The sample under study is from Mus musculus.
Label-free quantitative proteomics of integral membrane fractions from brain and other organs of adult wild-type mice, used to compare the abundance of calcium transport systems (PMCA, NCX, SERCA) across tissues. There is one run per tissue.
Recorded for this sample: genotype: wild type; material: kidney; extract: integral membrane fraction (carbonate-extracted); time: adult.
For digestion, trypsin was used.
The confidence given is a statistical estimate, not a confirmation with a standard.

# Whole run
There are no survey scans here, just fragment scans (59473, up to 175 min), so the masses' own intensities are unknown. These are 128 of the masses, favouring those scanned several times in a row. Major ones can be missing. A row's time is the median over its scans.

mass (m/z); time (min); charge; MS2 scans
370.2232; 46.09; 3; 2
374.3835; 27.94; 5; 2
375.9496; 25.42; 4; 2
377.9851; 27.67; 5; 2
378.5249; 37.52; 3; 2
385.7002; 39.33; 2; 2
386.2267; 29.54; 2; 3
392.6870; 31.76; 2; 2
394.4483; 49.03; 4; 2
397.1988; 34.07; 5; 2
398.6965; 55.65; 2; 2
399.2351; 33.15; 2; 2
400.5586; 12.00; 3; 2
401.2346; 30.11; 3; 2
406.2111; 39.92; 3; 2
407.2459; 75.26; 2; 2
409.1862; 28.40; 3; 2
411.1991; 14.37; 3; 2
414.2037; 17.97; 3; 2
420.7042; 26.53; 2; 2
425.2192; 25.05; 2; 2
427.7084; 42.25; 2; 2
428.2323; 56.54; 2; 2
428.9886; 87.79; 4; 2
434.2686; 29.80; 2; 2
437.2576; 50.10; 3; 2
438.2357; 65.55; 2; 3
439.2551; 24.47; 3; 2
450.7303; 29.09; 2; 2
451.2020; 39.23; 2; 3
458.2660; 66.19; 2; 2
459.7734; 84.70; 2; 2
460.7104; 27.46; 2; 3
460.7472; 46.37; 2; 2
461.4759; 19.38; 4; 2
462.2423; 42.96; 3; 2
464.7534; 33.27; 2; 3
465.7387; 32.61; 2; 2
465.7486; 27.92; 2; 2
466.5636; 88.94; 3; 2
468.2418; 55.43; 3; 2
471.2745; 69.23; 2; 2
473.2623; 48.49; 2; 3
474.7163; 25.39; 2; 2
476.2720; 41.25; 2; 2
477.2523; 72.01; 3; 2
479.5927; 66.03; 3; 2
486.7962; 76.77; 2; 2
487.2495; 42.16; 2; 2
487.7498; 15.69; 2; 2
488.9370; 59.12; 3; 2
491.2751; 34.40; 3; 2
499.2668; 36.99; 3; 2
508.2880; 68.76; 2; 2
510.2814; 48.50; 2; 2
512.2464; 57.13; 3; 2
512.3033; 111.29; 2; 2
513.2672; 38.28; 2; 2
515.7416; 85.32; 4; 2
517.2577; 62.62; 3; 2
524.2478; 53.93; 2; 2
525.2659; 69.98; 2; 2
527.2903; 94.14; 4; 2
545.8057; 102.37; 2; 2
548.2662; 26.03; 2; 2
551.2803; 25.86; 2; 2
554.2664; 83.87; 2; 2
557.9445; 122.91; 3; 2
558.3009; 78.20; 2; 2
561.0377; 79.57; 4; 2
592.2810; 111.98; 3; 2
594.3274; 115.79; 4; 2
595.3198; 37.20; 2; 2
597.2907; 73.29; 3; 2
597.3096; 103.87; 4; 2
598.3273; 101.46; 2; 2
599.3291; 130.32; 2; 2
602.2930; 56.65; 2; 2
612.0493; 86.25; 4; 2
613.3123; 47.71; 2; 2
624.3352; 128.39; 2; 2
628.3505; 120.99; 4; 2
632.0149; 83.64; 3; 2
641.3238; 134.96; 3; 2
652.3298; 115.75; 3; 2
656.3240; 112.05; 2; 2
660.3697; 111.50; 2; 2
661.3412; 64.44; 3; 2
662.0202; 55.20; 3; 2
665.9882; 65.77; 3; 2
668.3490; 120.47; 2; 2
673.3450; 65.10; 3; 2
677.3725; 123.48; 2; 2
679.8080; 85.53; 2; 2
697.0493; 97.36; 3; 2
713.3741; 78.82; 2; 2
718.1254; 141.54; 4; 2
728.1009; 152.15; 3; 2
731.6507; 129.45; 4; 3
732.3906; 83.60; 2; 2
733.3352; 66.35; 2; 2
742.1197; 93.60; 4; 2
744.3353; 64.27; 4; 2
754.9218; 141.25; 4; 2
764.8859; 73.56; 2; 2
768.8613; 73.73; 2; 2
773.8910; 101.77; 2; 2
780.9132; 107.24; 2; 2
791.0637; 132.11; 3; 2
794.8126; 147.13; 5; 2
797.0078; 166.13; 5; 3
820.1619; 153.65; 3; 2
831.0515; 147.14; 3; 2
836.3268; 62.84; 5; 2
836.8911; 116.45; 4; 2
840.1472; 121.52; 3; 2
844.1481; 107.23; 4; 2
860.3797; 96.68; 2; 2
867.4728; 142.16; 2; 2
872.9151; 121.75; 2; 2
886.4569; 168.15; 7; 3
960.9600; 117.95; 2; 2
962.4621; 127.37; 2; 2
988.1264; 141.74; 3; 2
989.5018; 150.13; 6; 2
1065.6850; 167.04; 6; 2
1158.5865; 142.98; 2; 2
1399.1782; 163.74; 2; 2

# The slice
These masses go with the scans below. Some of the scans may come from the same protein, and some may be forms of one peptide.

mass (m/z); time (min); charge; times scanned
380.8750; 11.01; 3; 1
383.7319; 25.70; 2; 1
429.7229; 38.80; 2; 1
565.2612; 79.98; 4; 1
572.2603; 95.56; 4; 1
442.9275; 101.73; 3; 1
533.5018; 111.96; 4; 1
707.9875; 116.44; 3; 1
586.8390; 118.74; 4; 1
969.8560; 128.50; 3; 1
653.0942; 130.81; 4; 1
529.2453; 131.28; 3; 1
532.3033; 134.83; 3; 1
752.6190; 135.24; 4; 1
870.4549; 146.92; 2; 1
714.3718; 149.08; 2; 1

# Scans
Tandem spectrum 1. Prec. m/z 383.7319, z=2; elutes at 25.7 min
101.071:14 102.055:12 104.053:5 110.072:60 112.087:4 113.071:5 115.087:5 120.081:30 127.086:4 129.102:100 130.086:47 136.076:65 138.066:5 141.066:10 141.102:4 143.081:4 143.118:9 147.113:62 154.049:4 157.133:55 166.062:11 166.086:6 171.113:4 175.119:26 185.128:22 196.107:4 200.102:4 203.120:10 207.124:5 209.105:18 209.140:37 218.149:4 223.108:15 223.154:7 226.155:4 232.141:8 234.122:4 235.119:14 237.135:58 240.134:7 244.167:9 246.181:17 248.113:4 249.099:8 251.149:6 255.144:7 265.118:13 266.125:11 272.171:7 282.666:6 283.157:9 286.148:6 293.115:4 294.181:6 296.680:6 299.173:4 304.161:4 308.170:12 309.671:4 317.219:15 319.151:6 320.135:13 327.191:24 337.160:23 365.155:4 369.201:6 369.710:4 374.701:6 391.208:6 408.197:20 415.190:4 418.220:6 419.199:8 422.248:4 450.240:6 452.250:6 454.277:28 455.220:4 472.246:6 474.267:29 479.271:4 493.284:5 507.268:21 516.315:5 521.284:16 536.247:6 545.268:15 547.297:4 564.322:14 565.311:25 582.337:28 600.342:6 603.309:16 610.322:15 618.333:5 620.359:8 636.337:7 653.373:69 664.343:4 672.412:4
Ion assignments: Imm-Q 101.071, Imm-H 110.072, y1-H2O 129.102, y1-NH3 130.086, y1 147.113, a2 157.133, b2 185.128, y2 246.181, y5-NH3^2 283.157, int HAV 308.170, y3 317.219, y6^2 327.191, int AQH 337.160, int AQHA 408.197, y4 454.277, a5 493.284, b5 521.284, y5-NH3 565.311, y5 582.337, y6 653.373
Suggested sequence: LAQHAVK
Estimated probability: 0.99
Runners-up: none found
Protein: Dolichyl-diphosphooligosaccharide--protein glycosyltransferase subunit 2 (Rpn2, Q9DBG6)

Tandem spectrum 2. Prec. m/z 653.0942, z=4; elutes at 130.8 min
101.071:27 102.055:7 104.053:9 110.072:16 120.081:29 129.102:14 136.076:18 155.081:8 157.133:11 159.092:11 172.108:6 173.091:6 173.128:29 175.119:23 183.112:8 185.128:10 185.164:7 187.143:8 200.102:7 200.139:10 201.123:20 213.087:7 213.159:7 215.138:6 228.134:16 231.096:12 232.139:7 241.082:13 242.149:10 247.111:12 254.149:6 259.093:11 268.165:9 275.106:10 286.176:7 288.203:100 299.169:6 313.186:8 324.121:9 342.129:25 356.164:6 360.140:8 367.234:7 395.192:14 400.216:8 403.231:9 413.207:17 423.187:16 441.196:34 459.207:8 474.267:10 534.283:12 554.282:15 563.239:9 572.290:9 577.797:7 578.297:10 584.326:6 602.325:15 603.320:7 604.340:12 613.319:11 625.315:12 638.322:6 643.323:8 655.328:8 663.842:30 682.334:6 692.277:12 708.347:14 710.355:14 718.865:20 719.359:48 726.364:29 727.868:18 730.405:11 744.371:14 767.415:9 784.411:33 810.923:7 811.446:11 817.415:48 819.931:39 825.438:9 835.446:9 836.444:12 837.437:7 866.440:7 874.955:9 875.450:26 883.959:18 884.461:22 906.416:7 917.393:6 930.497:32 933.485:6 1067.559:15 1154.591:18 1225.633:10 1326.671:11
Ion assignments: Imm-Q 101.071, a1 102.055, Imm-H 110.072, int AT-H2O 155.081, int LA-CO 157.133, int QA-CO 172.108, int AT 173.091, int TV-CO 173.128, y1 175.119, int TV-H2O 183.112, int LA 185.128, int VL-CO 185.164, int QA 200.102, int VQ-CO 200.139, int TV 201.123, int VL 213.159, int VQ 228.134, a2 231.096, b2-H2O 241.082, int LQ 242.149, b2 259.093, int LAT-H2O 268.165, int LAT 286.176, y2 288.203, int VQA 299.169, int QAL 313.186, b3-H2O 342.129, b3 360.140, int ATVQ 400.216, y3 403.231, b4-H2O 441.196, b4 459.207, y4 474.267, y9^2 534.283, b5-H2O 554.282, b5 572.290, y10^2 577.797, y10^2 13C 578.297, y5 602.325, y11^2 613.319, b6-H2O 625.315, b6 643.323, y12-NH3^2 655.328, y12^2 663.842, y13-H2O^2 718.865, y13-NH3^2 719.359, b7-H2O 726.364, y13^2 727.868, b7 744.371, y14^2 784.411, y15-H2O^2 810.923, y7 817.415, y15^2 819.931, b8-H2O 825.438, y16-H2O^2 874.955, y16-NH3^2 875.450, y16^2 883.959, y16^2 13C 884.461, y8 930.497, y17^2 933.485, y9 1067.559, y10 1154.591, y11 1225.633, y12 1326.671
Suggested sequence: EETVLATVQALQTASHLSQQADLR
Estimated probability: 0.99
Runners-up: none found
Protein: Dolichyl-diphosphooligosaccharide--protein glycosyltransferase subunit 2 (Rpn2, Q9DBG6)

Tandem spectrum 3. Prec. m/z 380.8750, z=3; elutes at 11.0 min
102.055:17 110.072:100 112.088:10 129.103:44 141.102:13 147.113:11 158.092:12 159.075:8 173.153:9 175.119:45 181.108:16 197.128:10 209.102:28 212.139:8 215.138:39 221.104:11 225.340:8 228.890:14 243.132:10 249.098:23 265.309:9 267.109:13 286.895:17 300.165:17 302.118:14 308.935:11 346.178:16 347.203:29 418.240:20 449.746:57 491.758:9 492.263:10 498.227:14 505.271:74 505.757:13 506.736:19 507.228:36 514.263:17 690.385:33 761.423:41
Ion assignments: Imm-E 102.055, Imm-H 110.072, Imm-R-NH3 112.088, y1-NH3 158.092, int SA 159.075, y1 175.119, int HA-CO 181.108, int HA 209.102, a2 215.138, b2 243.132, int EH-H2O 249.098, int EH 267.109, y8^3 300.165, y3 347.203, y4 418.240, y8^2 449.746, y5 505.271, y9-NH3^2 505.757, y9^2 514.263, y6 690.385, y7 761.423
Suggested sequence: LEHAK[Carbamidomethyl]SAATR
Estimated probability: 0.75
Runners-up: none found
Protein: Dolichyl-diphosphooligosaccharide--protein glycosyltransferase subunit 2 (Rpn2, Q9DBG6), if the peptide is right

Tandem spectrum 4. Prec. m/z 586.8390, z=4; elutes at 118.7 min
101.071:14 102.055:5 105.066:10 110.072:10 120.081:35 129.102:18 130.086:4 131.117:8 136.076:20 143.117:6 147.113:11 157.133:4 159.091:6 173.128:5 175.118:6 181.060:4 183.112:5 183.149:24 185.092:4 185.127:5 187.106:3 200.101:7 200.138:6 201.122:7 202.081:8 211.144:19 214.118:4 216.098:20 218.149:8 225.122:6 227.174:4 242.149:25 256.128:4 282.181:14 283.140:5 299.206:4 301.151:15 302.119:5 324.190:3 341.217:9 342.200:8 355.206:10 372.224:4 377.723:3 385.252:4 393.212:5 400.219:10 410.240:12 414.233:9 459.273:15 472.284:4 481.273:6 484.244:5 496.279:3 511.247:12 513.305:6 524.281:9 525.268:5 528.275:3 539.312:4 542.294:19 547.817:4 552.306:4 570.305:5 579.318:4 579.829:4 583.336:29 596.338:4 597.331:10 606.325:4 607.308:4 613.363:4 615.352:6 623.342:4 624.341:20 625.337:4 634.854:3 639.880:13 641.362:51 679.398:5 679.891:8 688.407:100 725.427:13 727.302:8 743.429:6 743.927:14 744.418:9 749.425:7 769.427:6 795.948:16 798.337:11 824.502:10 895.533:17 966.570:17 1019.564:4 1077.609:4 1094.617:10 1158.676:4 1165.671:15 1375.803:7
Ion assignments: Imm-Q 101.071, Imm-E 102.055, Imm-H 110.072, y1-H2O 129.102, y1-NH3 130.086, y1 147.113, int LA-CO 157.133, int PL-CO 183.149, int LA 185.127, int VS 187.106, int AQ 200.101, y2-H2O 200.138, y2-NH3 201.122, int SN 202.081, int PL 211.144, int NV 214.118, int SQ 216.098, y2 218.149, b2-NH3 225.122, b2 242.149, int PLA 282.181, int VSN-H2O 283.140, int AVK 299.206, int VSN 301.151, b3-NH3 324.190, b3 341.217, y3 355.206, int VSNV 400.219, b4-H2O 410.240, int SNVL 414.233, y13^3 459.273, int PLAQA 481.273, y4 484.244, b5-H2O 524.281, b5-NH3 525.268, y10-NH3^2 539.312, b5 542.294, y10^2 547.817, y5-H2O 579.318, y11^2 583.336, y5 597.331, a6 613.363, b6-H2O 623.342, b6-NH3 624.341, y12^2 639.880, b6 641.362, y13-H2O^2 679.398, y13-NH3^2 679.891, y13^2 688.407, y6 725.427, y14-H2O^2 743.429, y14-NH3^2 743.927, y21^3 744.418, y15^2 795.948, y7 824.502, y8 895.533, y9 966.570, y10-NH3 1077.609, y10 1094.617, y11 1165.671, y13 1375.803
Suggested sequence: LQVSNVLSQPLAQAAVKLEHAK
Estimated probability: 0.99
Runners-up: none found
Protein: Dolichyl-diphosphooligosaccharide--protein glycosyltransferase subunit 2 (Rpn2, Q9DBG6)

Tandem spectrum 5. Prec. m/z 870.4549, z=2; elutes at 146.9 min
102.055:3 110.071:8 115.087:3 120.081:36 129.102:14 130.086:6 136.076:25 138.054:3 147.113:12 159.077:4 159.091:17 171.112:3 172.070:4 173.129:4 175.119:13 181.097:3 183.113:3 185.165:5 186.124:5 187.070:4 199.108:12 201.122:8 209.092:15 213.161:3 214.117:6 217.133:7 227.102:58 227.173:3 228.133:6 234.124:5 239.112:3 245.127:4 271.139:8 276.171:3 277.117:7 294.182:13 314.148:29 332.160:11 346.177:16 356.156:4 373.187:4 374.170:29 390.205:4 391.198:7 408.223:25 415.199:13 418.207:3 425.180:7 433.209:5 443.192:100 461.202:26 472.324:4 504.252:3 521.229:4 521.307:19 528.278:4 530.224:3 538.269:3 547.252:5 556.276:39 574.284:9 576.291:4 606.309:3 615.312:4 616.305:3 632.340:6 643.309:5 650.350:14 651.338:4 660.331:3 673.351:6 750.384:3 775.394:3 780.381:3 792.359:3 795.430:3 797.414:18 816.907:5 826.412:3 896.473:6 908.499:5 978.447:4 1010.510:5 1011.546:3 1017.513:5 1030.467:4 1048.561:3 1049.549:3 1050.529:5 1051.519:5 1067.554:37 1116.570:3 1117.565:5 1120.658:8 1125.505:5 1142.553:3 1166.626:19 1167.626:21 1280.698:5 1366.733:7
Ion assignments: a1 102.055, Imm-F 120.081, y1-H2O 129.102, y1-NH3 130.086, y1 147.113, int GN 172.070, int SL-CO 173.129, int SL-H2O 183.113, int LV-CO 185.165, int NV-CO 186.124, a2 199.108, int SL 201.122, b2-H2O 209.092, int LV 213.161, int NV 214.117, int PF-CO 217.133, b2 227.102, int LN 228.133, int PF 245.127, int VGN 271.139, y2-H2O 276.171, int FE 277.117, y2 294.182, int PFS-H2O 314.148, int PFS 332.160, a3 346.177, b3-H2O 356.156, b3 374.170, int FEL 390.205, y3-NH3 391.198, y3 408.223, int GNVF 418.207, a4 433.209, b4-H2O 443.192, b4 461.202, y4 521.307, b5-H2O 556.276, b5 574.284, y5-H2O 632.340, y5 650.350, b6 673.351, y6-NH3 780.381, y6 797.414, b8-H2O 826.412, y9-H2O 1049.549, y9-NH3 1050.529, y9 1067.554, y10 1166.626, y10 13C 1167.626, y12 1366.733
Suggested sequence: [Formyl]-TPFSLVGNVFELNFK
Estimated probability: 0.90
Runners-up: none found
Protein: Dolichyl-diphosphooligosaccharide--protein glycosyltransferase subunit 2 (Rpn2, Q9DBG6)

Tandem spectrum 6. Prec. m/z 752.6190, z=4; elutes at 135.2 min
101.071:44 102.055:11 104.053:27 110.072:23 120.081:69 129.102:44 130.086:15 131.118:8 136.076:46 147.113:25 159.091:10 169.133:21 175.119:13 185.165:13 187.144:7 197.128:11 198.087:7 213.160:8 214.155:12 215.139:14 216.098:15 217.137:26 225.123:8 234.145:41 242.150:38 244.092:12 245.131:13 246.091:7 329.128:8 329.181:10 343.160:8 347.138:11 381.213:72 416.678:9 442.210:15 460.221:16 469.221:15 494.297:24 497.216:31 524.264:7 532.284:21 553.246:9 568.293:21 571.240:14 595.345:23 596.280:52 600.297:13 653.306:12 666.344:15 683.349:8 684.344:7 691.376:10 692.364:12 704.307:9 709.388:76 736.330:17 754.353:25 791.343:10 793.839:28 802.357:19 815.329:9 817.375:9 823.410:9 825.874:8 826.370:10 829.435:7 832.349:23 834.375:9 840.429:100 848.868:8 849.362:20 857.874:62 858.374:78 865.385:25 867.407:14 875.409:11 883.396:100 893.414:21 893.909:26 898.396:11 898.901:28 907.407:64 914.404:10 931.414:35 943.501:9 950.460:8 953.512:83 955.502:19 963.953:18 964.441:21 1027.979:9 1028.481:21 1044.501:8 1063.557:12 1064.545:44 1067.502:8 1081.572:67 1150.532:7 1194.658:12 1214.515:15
Ion assignments: Imm-Q 101.071, Imm-E 102.055, Imm-M 104.053, Imm-H 110.072, Imm-F 120.081, y1-H2O 129.102, y1-NH3 130.086, y1 147.113, int VI-CO 185.165, int TI-CO 187.144, int TI-H2O 197.128, int NT-H2O 198.087, int VI 213.160, int IQ-CO 214.155, int TI 215.139, int NT 216.098, a2 217.137, y2 234.145, int IQ 242.150, int DQ 244.092, b2 245.131, int MN 246.091, int MNT-H2O 329.128, int NTI 329.181, int DQV 343.160, int MNT 347.138, y3 381.213, int PSM[Oxidation]K 460.221, a4 469.221, y4 494.297, b4 497.216, y9-H2O^2 532.284, a5 568.293, y5 595.345, b5 596.280, b6 653.306, y6-H2O 691.376, y6-NH3 692.364, y6 709.388, b13^2 736.330, b7 754.353, b14^2 793.839, y7-NH3 823.410, y7 840.429, b15-H2O^2 848.868, b15-NH3^2 849.362, b15^2 857.874, b15^2 13C 858.374, b8-H2O 865.385, b8 883.396, b16-H2O^2 898.396, b16-NH3^2 898.901, b16^2 907.407, y8 953.512, b17^2 963.953, b18^2 1027.979, y9-H2O 1063.557, y9-NH3 1064.545, y9 1081.572, y10 1194.658, b11 1214.515
Suggested sequence: LMDHVGTEPSM[Oxidation]KEDQVIQLMNTIFSK
Estimated probability: 0.99
Runners-up: none found
Protein: Dolichyl-diphosphooligosaccharide--protein glycosyltransferase subunit 2 (Rpn2, Q9DBG6)

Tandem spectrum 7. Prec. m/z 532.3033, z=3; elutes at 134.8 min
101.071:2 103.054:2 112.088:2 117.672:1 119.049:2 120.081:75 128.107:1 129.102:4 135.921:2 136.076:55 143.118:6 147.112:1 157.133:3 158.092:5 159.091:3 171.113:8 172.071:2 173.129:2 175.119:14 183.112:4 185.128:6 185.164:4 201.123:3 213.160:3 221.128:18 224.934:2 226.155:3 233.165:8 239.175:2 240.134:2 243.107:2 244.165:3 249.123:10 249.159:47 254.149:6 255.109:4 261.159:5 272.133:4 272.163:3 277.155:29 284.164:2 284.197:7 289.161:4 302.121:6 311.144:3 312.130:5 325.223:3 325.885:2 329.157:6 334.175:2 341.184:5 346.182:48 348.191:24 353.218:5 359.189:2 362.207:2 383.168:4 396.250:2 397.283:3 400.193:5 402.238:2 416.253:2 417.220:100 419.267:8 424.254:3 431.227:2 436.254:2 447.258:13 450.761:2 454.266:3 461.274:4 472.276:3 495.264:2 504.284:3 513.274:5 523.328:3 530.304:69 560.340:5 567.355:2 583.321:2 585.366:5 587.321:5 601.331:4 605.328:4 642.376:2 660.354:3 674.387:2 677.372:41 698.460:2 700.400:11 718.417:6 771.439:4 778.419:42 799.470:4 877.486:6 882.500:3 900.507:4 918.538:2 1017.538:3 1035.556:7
Ion assignments: Imm-R-NH3 112.088, Imm-F 120.081, Imm-Y 136.076, int AV-CO 143.118, int LA-CO 157.133, y1-NH3 158.092, int AV 171.113, int GN 172.071, int TV-CO 173.129, y1 175.119, int TV-H2O 183.112, int LA 185.128, int VL-CO 185.164, int TV 201.123, int VL 213.160, int TF-CO 221.128, int FL-CO 233.165, int AGN 243.107, int TF 249.123, a2 249.159, int LGT-H2O 254.149, int FL 261.159, y2-NH3 272.133, int LGT 272.163, b2 277.155, int LAV 284.197, y2 289.161, y3-NH3 329.157, y3 346.182, b3 348.191, int GTVT 359.189, int TFL 362.207, int LAVL 397.283, y4-NH3 400.193, y4 417.220, a4 419.267, b4 447.258, int VTFL 461.274, y5-NH3 513.274, y5 530.304, b5 560.340, y6 677.372, b7-H2O 700.400, b7 718.417, y7 778.419, b8-H2O 799.470, y8 877.486, y10-H2O 1017.538, y10 1035.556
Suggested sequence: YLAVLGTVTFLAGNR
Estimated probability: 0.99
Runners-up: none found
Protein: Dolichyl-diphosphooligosaccharide--protein glycosyltransferase subunit 2 (Rpn2, Q9DBG6)

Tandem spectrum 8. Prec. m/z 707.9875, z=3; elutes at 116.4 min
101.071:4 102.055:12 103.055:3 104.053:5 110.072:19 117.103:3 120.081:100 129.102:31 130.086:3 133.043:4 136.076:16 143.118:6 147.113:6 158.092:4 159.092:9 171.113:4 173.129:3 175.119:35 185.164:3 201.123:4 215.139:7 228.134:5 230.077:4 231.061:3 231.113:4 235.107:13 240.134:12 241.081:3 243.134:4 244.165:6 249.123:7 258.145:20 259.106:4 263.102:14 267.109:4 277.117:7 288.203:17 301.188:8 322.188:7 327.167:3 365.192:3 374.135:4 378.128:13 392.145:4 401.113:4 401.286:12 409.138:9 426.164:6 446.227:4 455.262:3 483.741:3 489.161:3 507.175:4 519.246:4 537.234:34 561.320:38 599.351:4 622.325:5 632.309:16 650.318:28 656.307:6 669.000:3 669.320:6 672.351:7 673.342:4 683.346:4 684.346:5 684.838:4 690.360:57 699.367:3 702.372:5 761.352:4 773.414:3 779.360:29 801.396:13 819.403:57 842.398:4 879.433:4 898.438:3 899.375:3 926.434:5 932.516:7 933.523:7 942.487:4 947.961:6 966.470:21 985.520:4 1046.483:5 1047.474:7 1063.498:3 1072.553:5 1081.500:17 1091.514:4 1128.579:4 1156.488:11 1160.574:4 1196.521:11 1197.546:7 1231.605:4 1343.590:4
Ion assignments: Imm-E 102.055, Imm-F 120.081, Imm-C(cam) 133.043, y1-NH3 158.092, y1 175.119, int IE-CO 215.139, int DD 231.061, int FD-CO 235.107, b2-H2O 240.134, int IE 243.134, int EF-CO 249.123, b2 258.145, int EF-H2O 259.106, int FD 263.102, int EF 277.117, y2 288.203, int EFD-H2O 374.135, int FDD 378.128, int EFD 392.145, y3 401.286, b3 409.138, y7^2 483.741, int EFDD 507.175, b4 537.234, y4 561.320, a5 622.325, b5-H2O 632.309, b5 650.318, y5-H2O 672.351, y5 690.360, b6-H2O 761.352, b6 779.360, y6-H2O 801.396, y6 819.403, a7 898.438, b7 926.434, y7 966.470, y8-H2O 1063.498, y8 1081.500, b9 1156.488, y9 1196.521, y10 1343.590
Suggested sequence: KEC[Trioxidation]KIEFDDFEEC[Carbamidomethyl]LLR
Estimated probability: 0.65
Runners-up: none found
Protein: NADH dehydrogenase [ubiquinone] iron-sulfur protein 5 (Ndufs5, Q99LY9), if the peptide is right

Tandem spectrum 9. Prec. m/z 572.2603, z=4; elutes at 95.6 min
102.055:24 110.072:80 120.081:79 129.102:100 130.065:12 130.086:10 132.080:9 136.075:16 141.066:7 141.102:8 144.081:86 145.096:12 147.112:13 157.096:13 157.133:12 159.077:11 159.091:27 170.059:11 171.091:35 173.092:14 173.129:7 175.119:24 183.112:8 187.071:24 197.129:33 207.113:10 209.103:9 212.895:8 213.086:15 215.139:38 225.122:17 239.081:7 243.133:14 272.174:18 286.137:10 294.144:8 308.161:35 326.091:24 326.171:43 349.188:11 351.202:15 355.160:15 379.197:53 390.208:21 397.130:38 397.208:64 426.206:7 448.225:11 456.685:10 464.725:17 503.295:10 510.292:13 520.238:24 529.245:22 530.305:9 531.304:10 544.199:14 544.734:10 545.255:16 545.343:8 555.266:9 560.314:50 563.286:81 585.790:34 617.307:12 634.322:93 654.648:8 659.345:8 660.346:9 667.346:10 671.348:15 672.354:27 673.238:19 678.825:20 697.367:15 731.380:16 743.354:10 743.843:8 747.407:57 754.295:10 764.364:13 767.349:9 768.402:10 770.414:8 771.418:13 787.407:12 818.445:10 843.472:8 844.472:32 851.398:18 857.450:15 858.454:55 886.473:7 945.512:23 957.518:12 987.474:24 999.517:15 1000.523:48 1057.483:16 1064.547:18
Ion assignments: Imm-E 102.055, Imm-H 110.072, Imm-F 120.081, Imm-W 159.091, y1 175.119, b2 326.091, y7^2 349.188, y4 390.208, b3 397.130, b7-H2O^2 456.685, y9^2 464.725, y5 503.295, y10-H2O^2 520.238, y10^2 529.245, b4 544.199, y6 560.314, y11^2 585.790, b5 673.238, y12^2 678.825, y7 697.367, y13^2 743.354, y8 768.402, y10 1057.483
Suggested sequence: [Formyl]-C[Carbamidomethyl]HAFEKEWIEC[Carbamidomethyl]AHGIGGTR
Estimated probability: 0.85
Runners-up: none found
Protein: NADH dehydrogenase [ubiquinone] iron-sulfur protein 5 (Ndufs5, Q99LY9)

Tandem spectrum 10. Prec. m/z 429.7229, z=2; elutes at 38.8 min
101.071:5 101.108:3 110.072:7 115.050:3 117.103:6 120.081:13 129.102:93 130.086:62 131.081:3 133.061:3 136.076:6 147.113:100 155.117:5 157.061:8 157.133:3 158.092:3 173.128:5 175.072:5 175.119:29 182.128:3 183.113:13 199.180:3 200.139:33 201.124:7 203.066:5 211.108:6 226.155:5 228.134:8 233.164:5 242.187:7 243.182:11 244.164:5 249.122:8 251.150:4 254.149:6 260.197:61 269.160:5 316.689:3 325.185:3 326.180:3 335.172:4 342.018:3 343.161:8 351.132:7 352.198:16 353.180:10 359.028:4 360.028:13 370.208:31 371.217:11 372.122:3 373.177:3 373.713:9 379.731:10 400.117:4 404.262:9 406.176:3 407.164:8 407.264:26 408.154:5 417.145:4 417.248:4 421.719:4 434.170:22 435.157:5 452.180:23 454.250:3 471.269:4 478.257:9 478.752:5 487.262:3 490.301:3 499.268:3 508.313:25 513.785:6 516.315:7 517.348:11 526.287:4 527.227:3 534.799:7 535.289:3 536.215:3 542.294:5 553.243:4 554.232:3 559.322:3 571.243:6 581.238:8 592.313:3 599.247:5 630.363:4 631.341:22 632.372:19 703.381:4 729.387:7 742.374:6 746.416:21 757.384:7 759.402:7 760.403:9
Ion assignments: a1 101.108, Imm-F 120.081, y1-H2O 129.102, y1-NH3 130.086, y1 147.113, b2-H2O 182.128, b2-NH3 183.113, b2 200.139, y2-H2O 242.187, y2 260.197, b3 351.132, int C[Trioxidation]TF 400.117, y3 407.264, b4-H2O 434.170, b4-NH3 435.157, b4 452.180, y4-H2O 490.301, y4 508.313, b5-H2O 581.238, b5 599.247
Suggested sequence: KAC[Trioxidation]TFIK
Estimated probability: 0.90
Runners-up: none found
Protein: Dolichyl-diphosphooligosaccharide--protein glycosyltransferase subunit 2 (Rpn2, Q9DBG6)

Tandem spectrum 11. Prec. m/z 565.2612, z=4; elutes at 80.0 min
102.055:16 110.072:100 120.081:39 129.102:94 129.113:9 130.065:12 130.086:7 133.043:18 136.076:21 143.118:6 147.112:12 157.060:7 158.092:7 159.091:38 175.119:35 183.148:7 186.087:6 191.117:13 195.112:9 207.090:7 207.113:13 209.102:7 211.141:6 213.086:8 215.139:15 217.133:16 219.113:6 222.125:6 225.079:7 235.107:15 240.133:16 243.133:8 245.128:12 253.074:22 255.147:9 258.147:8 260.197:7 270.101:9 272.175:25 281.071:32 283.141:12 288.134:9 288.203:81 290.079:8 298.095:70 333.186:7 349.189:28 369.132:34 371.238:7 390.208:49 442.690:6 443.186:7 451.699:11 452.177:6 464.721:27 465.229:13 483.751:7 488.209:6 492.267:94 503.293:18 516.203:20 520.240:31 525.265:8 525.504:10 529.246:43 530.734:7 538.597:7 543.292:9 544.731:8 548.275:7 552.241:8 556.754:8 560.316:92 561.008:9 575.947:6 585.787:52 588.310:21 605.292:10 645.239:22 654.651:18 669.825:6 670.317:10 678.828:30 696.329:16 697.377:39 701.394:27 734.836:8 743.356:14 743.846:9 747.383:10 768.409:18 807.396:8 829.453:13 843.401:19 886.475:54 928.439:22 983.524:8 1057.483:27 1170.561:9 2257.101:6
Relative to scan 9, the neutral mass is about 28.00 Da lighter. The peaks in common include scan 9's y7^2, y8, y9^2, y10, y10^2, y11^2, y12^2 and y13^2. Shifted by that mass: scan 9's b2 to 298.095, b3 to 369.132, b4 to 516.203, b5 to 645.239.
Ion assignments: Imm-E 102.055, Imm-H 110.072, Imm-F 120.081, Imm-R 129.113, a1 133.043, y1-NH3 158.092, Imm-W 159.091, y1 175.119, int AF-CO 191.117, int HA 209.102, int IE-CO 215.139, int AF 219.113, int IE 243.133, a2 270.101, int EC[Carbamidomethyl] 290.079, b2 298.095, y3 333.186, y7^2 349.189, b3 369.132, y4 390.208, b7-H2O^2 442.690, b7-NH3^2 443.186, b7^2 451.699, y9^2 464.721, a4 488.209, y5 503.293, b4 516.203, y10-H2O^2 520.240, y10^2 529.246, y14^3 538.597, y6-NH3 543.292, b8^2 544.731, y6 560.316, p-NH3^4 561.008, y11^2 585.787, b5 645.239, y12-H2O^2 669.825, y12-NH3^2 670.317, y12^2 678.828, y7 697.377, y13-NH3^2 734.836, y13^2 743.356, y8 768.409, y14^2 807.396, y9 928.439, y10 1057.483, y11 1170.561
Suggested sequence: C[Carbamidomethyl]HAFEKEWIEC[Carbamidomethyl]AHGIGGTR
Estimated probability: 0.99
Runners-up: none found
Protein: NADH dehydrogenase [ubiquinone] iron-sulfur protein 5 (Ndufs5, Q99LY9)
Probably mixed in: FPGQLNADLR/2 at m/z 565.80, with b2 245.128, y2 288.203, y5 588.310, y6 701.394, y7 829.453, b8 843.401, y8 886.475, y9 983.524

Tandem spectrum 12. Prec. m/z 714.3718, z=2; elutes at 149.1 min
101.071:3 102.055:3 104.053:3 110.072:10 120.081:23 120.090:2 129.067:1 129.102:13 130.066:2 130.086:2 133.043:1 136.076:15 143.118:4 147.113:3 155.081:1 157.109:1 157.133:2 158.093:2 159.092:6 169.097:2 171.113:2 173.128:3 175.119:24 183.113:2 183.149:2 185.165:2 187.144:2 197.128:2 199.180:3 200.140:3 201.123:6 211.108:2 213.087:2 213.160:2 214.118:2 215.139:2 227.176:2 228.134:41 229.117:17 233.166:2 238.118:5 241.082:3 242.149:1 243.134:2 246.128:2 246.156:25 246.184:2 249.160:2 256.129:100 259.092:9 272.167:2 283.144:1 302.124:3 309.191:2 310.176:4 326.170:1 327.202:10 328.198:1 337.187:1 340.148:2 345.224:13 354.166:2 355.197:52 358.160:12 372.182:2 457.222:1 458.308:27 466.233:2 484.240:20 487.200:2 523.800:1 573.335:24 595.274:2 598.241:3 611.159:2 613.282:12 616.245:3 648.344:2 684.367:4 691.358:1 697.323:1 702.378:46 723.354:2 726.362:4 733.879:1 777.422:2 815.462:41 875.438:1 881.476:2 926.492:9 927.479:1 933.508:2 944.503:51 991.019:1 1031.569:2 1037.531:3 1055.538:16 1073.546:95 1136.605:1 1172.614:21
Ion assignments: Imm-E 102.055, int VA-CO 143.118, y1-H2O 157.109, y1-NH3 158.093, int VA 171.113, y1 175.119, int IV-CO 185.165, int VE-CO 201.123, int VE-H2O 211.108, int IV 213.160, int EI-CO 215.139, a2 228.134, int VE 229.117, b2-H2O 238.118, int EE-H2O 241.082, int EI 243.134, y2 246.156, b2 256.129, int EE 259.092, a3 327.202, y3-NH3 328.198, b3-H2O 337.187, int VEE-H2O 340.148, y3 345.224, b3 355.197, int VEE 358.160, y4 458.308, b4-H2O 466.233, b4 484.240, int EIED 487.200, y5 573.335, b5-H2O 595.274, b5 613.282, y6-H2O 684.367, y6 702.378, b6 726.362, y7 815.462, y8-H2O 926.492, y8-NH3 927.479, y8 944.503, y9-H2O 1055.538, y9 1073.546, y10 1172.614
Suggested sequence: [Formyl]-NIVEEIEDLVAR
Estimated probability: 0.90
Runners-up: none found
Protein: Dolichyl-diphosphooligosaccharide--protein glycosyltransferase subunit 2 (Rpn2, Q9DBG6)

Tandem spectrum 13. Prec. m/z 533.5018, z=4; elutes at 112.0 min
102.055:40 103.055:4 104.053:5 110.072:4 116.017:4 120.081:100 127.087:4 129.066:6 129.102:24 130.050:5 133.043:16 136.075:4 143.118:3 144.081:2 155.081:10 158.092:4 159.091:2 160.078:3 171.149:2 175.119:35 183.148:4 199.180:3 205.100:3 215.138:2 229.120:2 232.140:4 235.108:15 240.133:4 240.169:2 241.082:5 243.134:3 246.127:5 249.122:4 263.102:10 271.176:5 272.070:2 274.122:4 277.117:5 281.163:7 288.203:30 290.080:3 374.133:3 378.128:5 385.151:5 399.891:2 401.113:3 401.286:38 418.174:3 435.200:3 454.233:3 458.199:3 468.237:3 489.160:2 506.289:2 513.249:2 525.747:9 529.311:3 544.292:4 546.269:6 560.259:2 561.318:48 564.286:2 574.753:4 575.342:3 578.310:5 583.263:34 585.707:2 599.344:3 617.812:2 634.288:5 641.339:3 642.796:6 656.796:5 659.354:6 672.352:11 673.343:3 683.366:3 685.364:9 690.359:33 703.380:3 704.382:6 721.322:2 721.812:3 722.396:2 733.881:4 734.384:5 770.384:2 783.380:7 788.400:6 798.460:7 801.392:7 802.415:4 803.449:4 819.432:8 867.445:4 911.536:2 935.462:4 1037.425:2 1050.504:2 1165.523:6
Ion assignments: Imm-E 102.055, Imm-F 120.081, Imm-C(cam) 133.043, y1-NH3 158.092, y1 175.119, int IE-CO 215.138, int FD-CO 235.108, b2-H2O 240.133, int IE 243.134, int C[Carbamidomethyl]L-CO 246.127, int EF-CO 249.122, int FD 263.102, y2-NH3 271.176, int EC[Carbamidomethyl]-H2O 272.070, int C[Carbamidomethyl]L 274.122, int EF 277.117, y4^2 281.163, y2 288.203, int EC[Carbamidomethyl] 290.080, int FDD 378.128, y3 401.286, b3 418.174, b7^2 468.237, b8^2 525.747, y4-NH3 544.292, b4 546.269, y4 561.318, b9-NH3^2 574.753, b9^2 583.263, b5-H2O 641.339, b10^2 656.796, b5 659.354, y5-H2O 672.352, y5-NH3 673.343, y5 690.359, b11^2 721.322, b6-H2O 770.384, b6 788.400, y6-H2O 801.392, b7 935.462, b8 1050.504, b9 1165.523
Suggested sequence: KEC[Carbamidomethyl]KIEFDDFEEC[Carbamidomethyl]LLR
Estimated probability: 0.99
Runners-up: none found
Protein: NADH dehydrogenase [ubiquinone] iron-sulfur protein 5 (Ndufs5, Q99LY9)

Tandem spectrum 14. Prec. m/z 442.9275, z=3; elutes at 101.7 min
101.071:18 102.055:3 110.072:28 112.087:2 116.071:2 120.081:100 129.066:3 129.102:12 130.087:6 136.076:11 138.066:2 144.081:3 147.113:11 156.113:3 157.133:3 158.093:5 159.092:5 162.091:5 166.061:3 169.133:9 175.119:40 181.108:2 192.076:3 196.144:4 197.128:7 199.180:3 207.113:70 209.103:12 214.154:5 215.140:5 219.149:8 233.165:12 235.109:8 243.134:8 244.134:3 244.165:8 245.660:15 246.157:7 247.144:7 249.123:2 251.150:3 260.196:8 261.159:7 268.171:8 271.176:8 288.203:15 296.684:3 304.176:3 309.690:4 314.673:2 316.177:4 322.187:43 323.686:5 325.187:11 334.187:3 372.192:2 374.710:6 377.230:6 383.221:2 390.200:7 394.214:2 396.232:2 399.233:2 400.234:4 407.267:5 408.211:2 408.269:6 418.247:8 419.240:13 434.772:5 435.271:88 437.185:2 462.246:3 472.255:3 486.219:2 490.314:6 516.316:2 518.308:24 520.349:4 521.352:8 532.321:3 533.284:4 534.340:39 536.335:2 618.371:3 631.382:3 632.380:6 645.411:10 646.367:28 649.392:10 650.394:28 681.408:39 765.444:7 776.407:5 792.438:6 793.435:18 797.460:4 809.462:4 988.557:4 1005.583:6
Ion assignments: Imm-Q 101.071, Imm-H 110.072, Imm-R-NH3 112.087, Imm-F 120.081, a2 157.133, y1-NH3 158.093, int PV-CO 169.133, y1 175.119, int AH-CO 181.108, int PV 197.128, int AH 209.103, int FV-CO 219.149, int FL-CO 233.165, int FV 247.144, int FL 261.159, y2-NH3 271.176, y2 288.203, b3-H2O 304.176, b3 322.187, b6^2 323.686, int PVQ 325.187, int HPV 334.187, int FVF 394.214, y3-NH3 418.247, b4 419.240, y3 435.271, int HPVQ 462.246, int PVQF 472.255, a5 490.314, b5 518.308, y4 534.340, a6 618.371, b6 646.367, y5 681.408, a7 765.444, b7-NH3 776.407, y6-NH3 792.438, b7 793.435, y6 809.462, y8-NH3 988.557, y8 1005.583
Suggested sequence: LAHPVQFVFLR
Estimated probability: 0.99
Runners-up: none found
Protein: GDP-Man:Man(3)GlcNAc(2)-PP-Dol alpha-1,2-mannosyltransferase (Alg11, Q3TZM9)

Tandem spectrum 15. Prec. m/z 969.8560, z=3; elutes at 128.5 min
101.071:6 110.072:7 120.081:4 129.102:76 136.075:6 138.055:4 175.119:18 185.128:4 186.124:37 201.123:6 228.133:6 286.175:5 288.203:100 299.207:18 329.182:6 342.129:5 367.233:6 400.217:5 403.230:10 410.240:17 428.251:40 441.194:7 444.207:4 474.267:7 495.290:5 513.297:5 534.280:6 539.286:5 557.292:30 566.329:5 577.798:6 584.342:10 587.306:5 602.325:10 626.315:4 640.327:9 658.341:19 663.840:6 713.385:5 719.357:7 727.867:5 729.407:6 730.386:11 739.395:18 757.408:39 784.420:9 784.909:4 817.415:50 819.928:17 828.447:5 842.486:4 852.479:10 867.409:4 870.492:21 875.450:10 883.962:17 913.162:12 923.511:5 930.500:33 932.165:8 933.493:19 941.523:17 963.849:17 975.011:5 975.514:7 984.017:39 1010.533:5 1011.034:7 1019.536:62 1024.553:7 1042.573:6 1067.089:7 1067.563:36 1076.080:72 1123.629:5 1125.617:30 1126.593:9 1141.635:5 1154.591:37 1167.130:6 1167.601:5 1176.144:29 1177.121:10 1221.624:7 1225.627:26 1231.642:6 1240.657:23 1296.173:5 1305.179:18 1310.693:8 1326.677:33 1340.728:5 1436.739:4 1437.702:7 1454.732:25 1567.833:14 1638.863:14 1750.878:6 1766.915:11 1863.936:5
Compared with scan 2, the neutral mass is about 298.20 Da heavier. The peaks in common include that scan's y11, y12, y12^2, y13^2, y14^2, y15^2, y16^2 and y17^2. Moved by the same mass: that scan's b2 to 557.292 (b5 here), b3 to 658.341 (b6 here), b4 to 757.408 (b7 here), b5 to 870.492 (b8 here), b6 to 941.523 (b9 here).
Ion assignments: Imm-Q 101.071, Imm-H 110.072, y1 175.119, int LA 185.128, int GK 186.124, int TV 201.123, int VQ 228.133, int LAT 286.175, y2 288.203, b3 299.207, int TVQ 329.182, int ATVQ 400.217, y3 403.230, b4-H2O 410.240, b4 428.251, int GKEE 444.207, y4 474.267, y9^2 534.280, b5-H2O 539.286, b5 557.292, y10^2 577.798, y5 602.325, b6-H2O 640.327, b6 658.341, y12^2 663.840, y13-NH3^2 719.357, y13^2 727.867, y6 730.386, b7-H2O 739.395, b7 757.408, y14^2 784.420, y7 817.415, y15^2 819.928, b8-H2O 852.479, b8 870.492, y16-NH3^2 875.450, y16^2 883.962, b9-H2O 923.511, y8 930.500, y26^3 932.165, y17^2 933.493, b9 941.523, p-H2O^3 963.849, y18-H2O^2 975.011, y18-NH3^2 975.514, y18^2 984.017, y19-H2O^2 1010.533, y19-H2O^2 13C 1011.034, y19^2 1019.536, b10 1042.573, y9 1067.563, y20^2 1076.080, b11-H2O 1123.629, y21^2 1125.617, b11 1141.635, y10 1154.591, y22-H2O^2 1167.130, y22^2 1176.144, y11 1225.627, y23-H2O^2 1231.642, y23^2 1240.657, y24-H2O^2 1296.173, y24^2 1305.179, b25^2 1310.693, y12 1326.677, y13-NH3 1437.702, y13 1454.732, y15 1638.863, y16 1766.915
Suggested sequence: LGKEETVLATVQALQTASHLSQQADLR
Estimated probability: 0.99
Runners-up: none found
Protein: Dolichyl-diphosphooligosaccharide--protein glycosyltransferase subunit 2 (Rpn2, Q9DBG6)

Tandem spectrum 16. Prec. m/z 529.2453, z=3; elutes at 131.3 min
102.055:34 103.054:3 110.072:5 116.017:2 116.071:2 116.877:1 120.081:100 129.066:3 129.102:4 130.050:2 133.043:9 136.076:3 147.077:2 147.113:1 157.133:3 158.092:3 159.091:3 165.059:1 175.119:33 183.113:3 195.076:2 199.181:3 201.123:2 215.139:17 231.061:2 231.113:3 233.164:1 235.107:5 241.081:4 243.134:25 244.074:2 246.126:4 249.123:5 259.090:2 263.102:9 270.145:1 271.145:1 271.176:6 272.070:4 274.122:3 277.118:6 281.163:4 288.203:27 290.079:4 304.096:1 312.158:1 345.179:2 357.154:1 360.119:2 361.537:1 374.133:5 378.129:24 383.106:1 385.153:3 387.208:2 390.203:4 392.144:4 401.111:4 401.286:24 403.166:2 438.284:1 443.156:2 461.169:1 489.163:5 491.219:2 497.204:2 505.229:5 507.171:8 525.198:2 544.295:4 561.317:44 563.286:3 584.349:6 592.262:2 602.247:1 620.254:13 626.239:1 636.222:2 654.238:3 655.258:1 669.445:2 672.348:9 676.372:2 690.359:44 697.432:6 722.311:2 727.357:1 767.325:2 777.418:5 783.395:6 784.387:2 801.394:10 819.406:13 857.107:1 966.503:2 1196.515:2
Compared with scan 13, this peptide measures about 545.26 Da lighter. Recurring here: that scan's y1, y2, y3, y4, y4^2 and y5. Moved by the same mass: that scan's b6 to 243.134 (b2 here), b7 to 390.203 (b3 here), b8 to 505.229 (b4 here), b9 to 620.254 (b5 here).
Ion assignments: Imm-E 102.055, Imm-F 120.081, Imm-C(cam) 133.043, y1-NH3 158.092, y1 175.119, a2 215.139, int DD 231.061, int FD-CO 235.107, int EE-H2O 241.081, b2 243.134, int C[Carbamidomethyl]L-CO 246.126, int EF-CO 249.123, int EE 259.090, int FD 263.102, y2-NH3 271.176, int EC[Carbamidomethyl]-H2O 272.070, int C[Carbamidomethyl]L 274.122, int EF 277.118, y4^2 281.163, y2 288.203, int EC[Carbamidomethyl] 290.079, int EFD-H2O 374.133, int FDD 378.129, int EC[Carbamidomethyl]L-H2O 385.153, int C[Carbamidomethyl]LL 387.208, b3 390.203, int EFD 392.144, y3 401.286, int EC[Carbamidomethyl]L 403.166, b4 505.229, int EFDD 507.171, int FDDF 525.198, y4-NH3 544.295, y4 561.317, a5 592.262, b5-H2O 602.247, b5 620.254, y5-H2O 672.348, y5 690.359, b6 767.325, y6-H2O 801.394, y6 819.406, y9 1196.515
Suggested sequence: IEFDDFEEC[Carbamidomethyl]LLR
Estimated probability: 0.99
Runners-up: none found
Protein: NADH dehydrogenase [ubiquinone] iron-sulfur protein 5 (Ndufs5, Q99LY9)

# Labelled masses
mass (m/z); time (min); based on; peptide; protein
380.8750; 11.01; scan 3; LEHAK[Carbamidomethyl]SAATR (uncertain); Rpn2, if the peptide is right
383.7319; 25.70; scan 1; LAQHAVK; Rpn2
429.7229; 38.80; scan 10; KAC[Trioxidation]TFIK; Rpn2
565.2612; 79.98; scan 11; C[Carbamidomethyl]HAFEKEWIEC[Carbamidomethyl]AHGIGGTR; Ndufs5
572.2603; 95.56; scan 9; [Formyl]-C[Carbamidomethyl]HAFEKEWIEC[Carbamidomethyl]AHGIGGTR; Ndufs5
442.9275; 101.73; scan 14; LAHPVQFVFLR; Alg11
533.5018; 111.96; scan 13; KEC[Carbamidomethyl]KIEFDDFEEC[Carbamidomethyl]LLR; Ndufs5
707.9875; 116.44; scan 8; KEC[Trioxidation]KIEFDDFEEC[Carbamidomethyl]LLR (uncertain); Ndufs5, if the peptide is right
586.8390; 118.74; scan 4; LQVSNVLSQPLAQAAVKLEHAK; Rpn2
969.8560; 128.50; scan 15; LGKEETVLATVQALQTASHLSQQADLR; Rpn2
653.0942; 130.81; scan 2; EETVLATVQALQTASHLSQQADLR; Rpn2
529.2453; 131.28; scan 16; IEFDDFEEC[Carbamidomethyl]LLR; Ndufs5
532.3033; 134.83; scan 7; YLAVLGTVTFLAGNR; Rpn2
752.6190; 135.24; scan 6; LMDHVGTEPSM[Oxidation]KEDQVIQLMNTIFSK; Rpn2
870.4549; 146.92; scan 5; [Formyl]-TPFSLVGNVFELNFK; Rpn2
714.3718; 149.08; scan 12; [Formyl]-NIVEEIEDLVAR; Rpn2

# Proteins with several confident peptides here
- Scans 1, 2, 4, 5, 6, 7, 10, 12 and 15: 9 peptides of Dolichyl-diphosphooligosaccharide--protein glycosyltransferase subunit 2 (Rpn2, Q9DBG6). These scans cover residues 70-76, 152-190, 218-243, 290-311, 323-337, 605-619 and 621-627 of its 631 residues. Scan 3 may belong here too.
- Scans 9, 11, 13 and 16: 3 peptides of NADH dehydrogenase [ubiquinone] iron-sulfur protein 5 (Ndufs5, Q99LY9). These scans cover residues 33-51 and 54-69 of its 106 residues. Scan 8 may belong here too.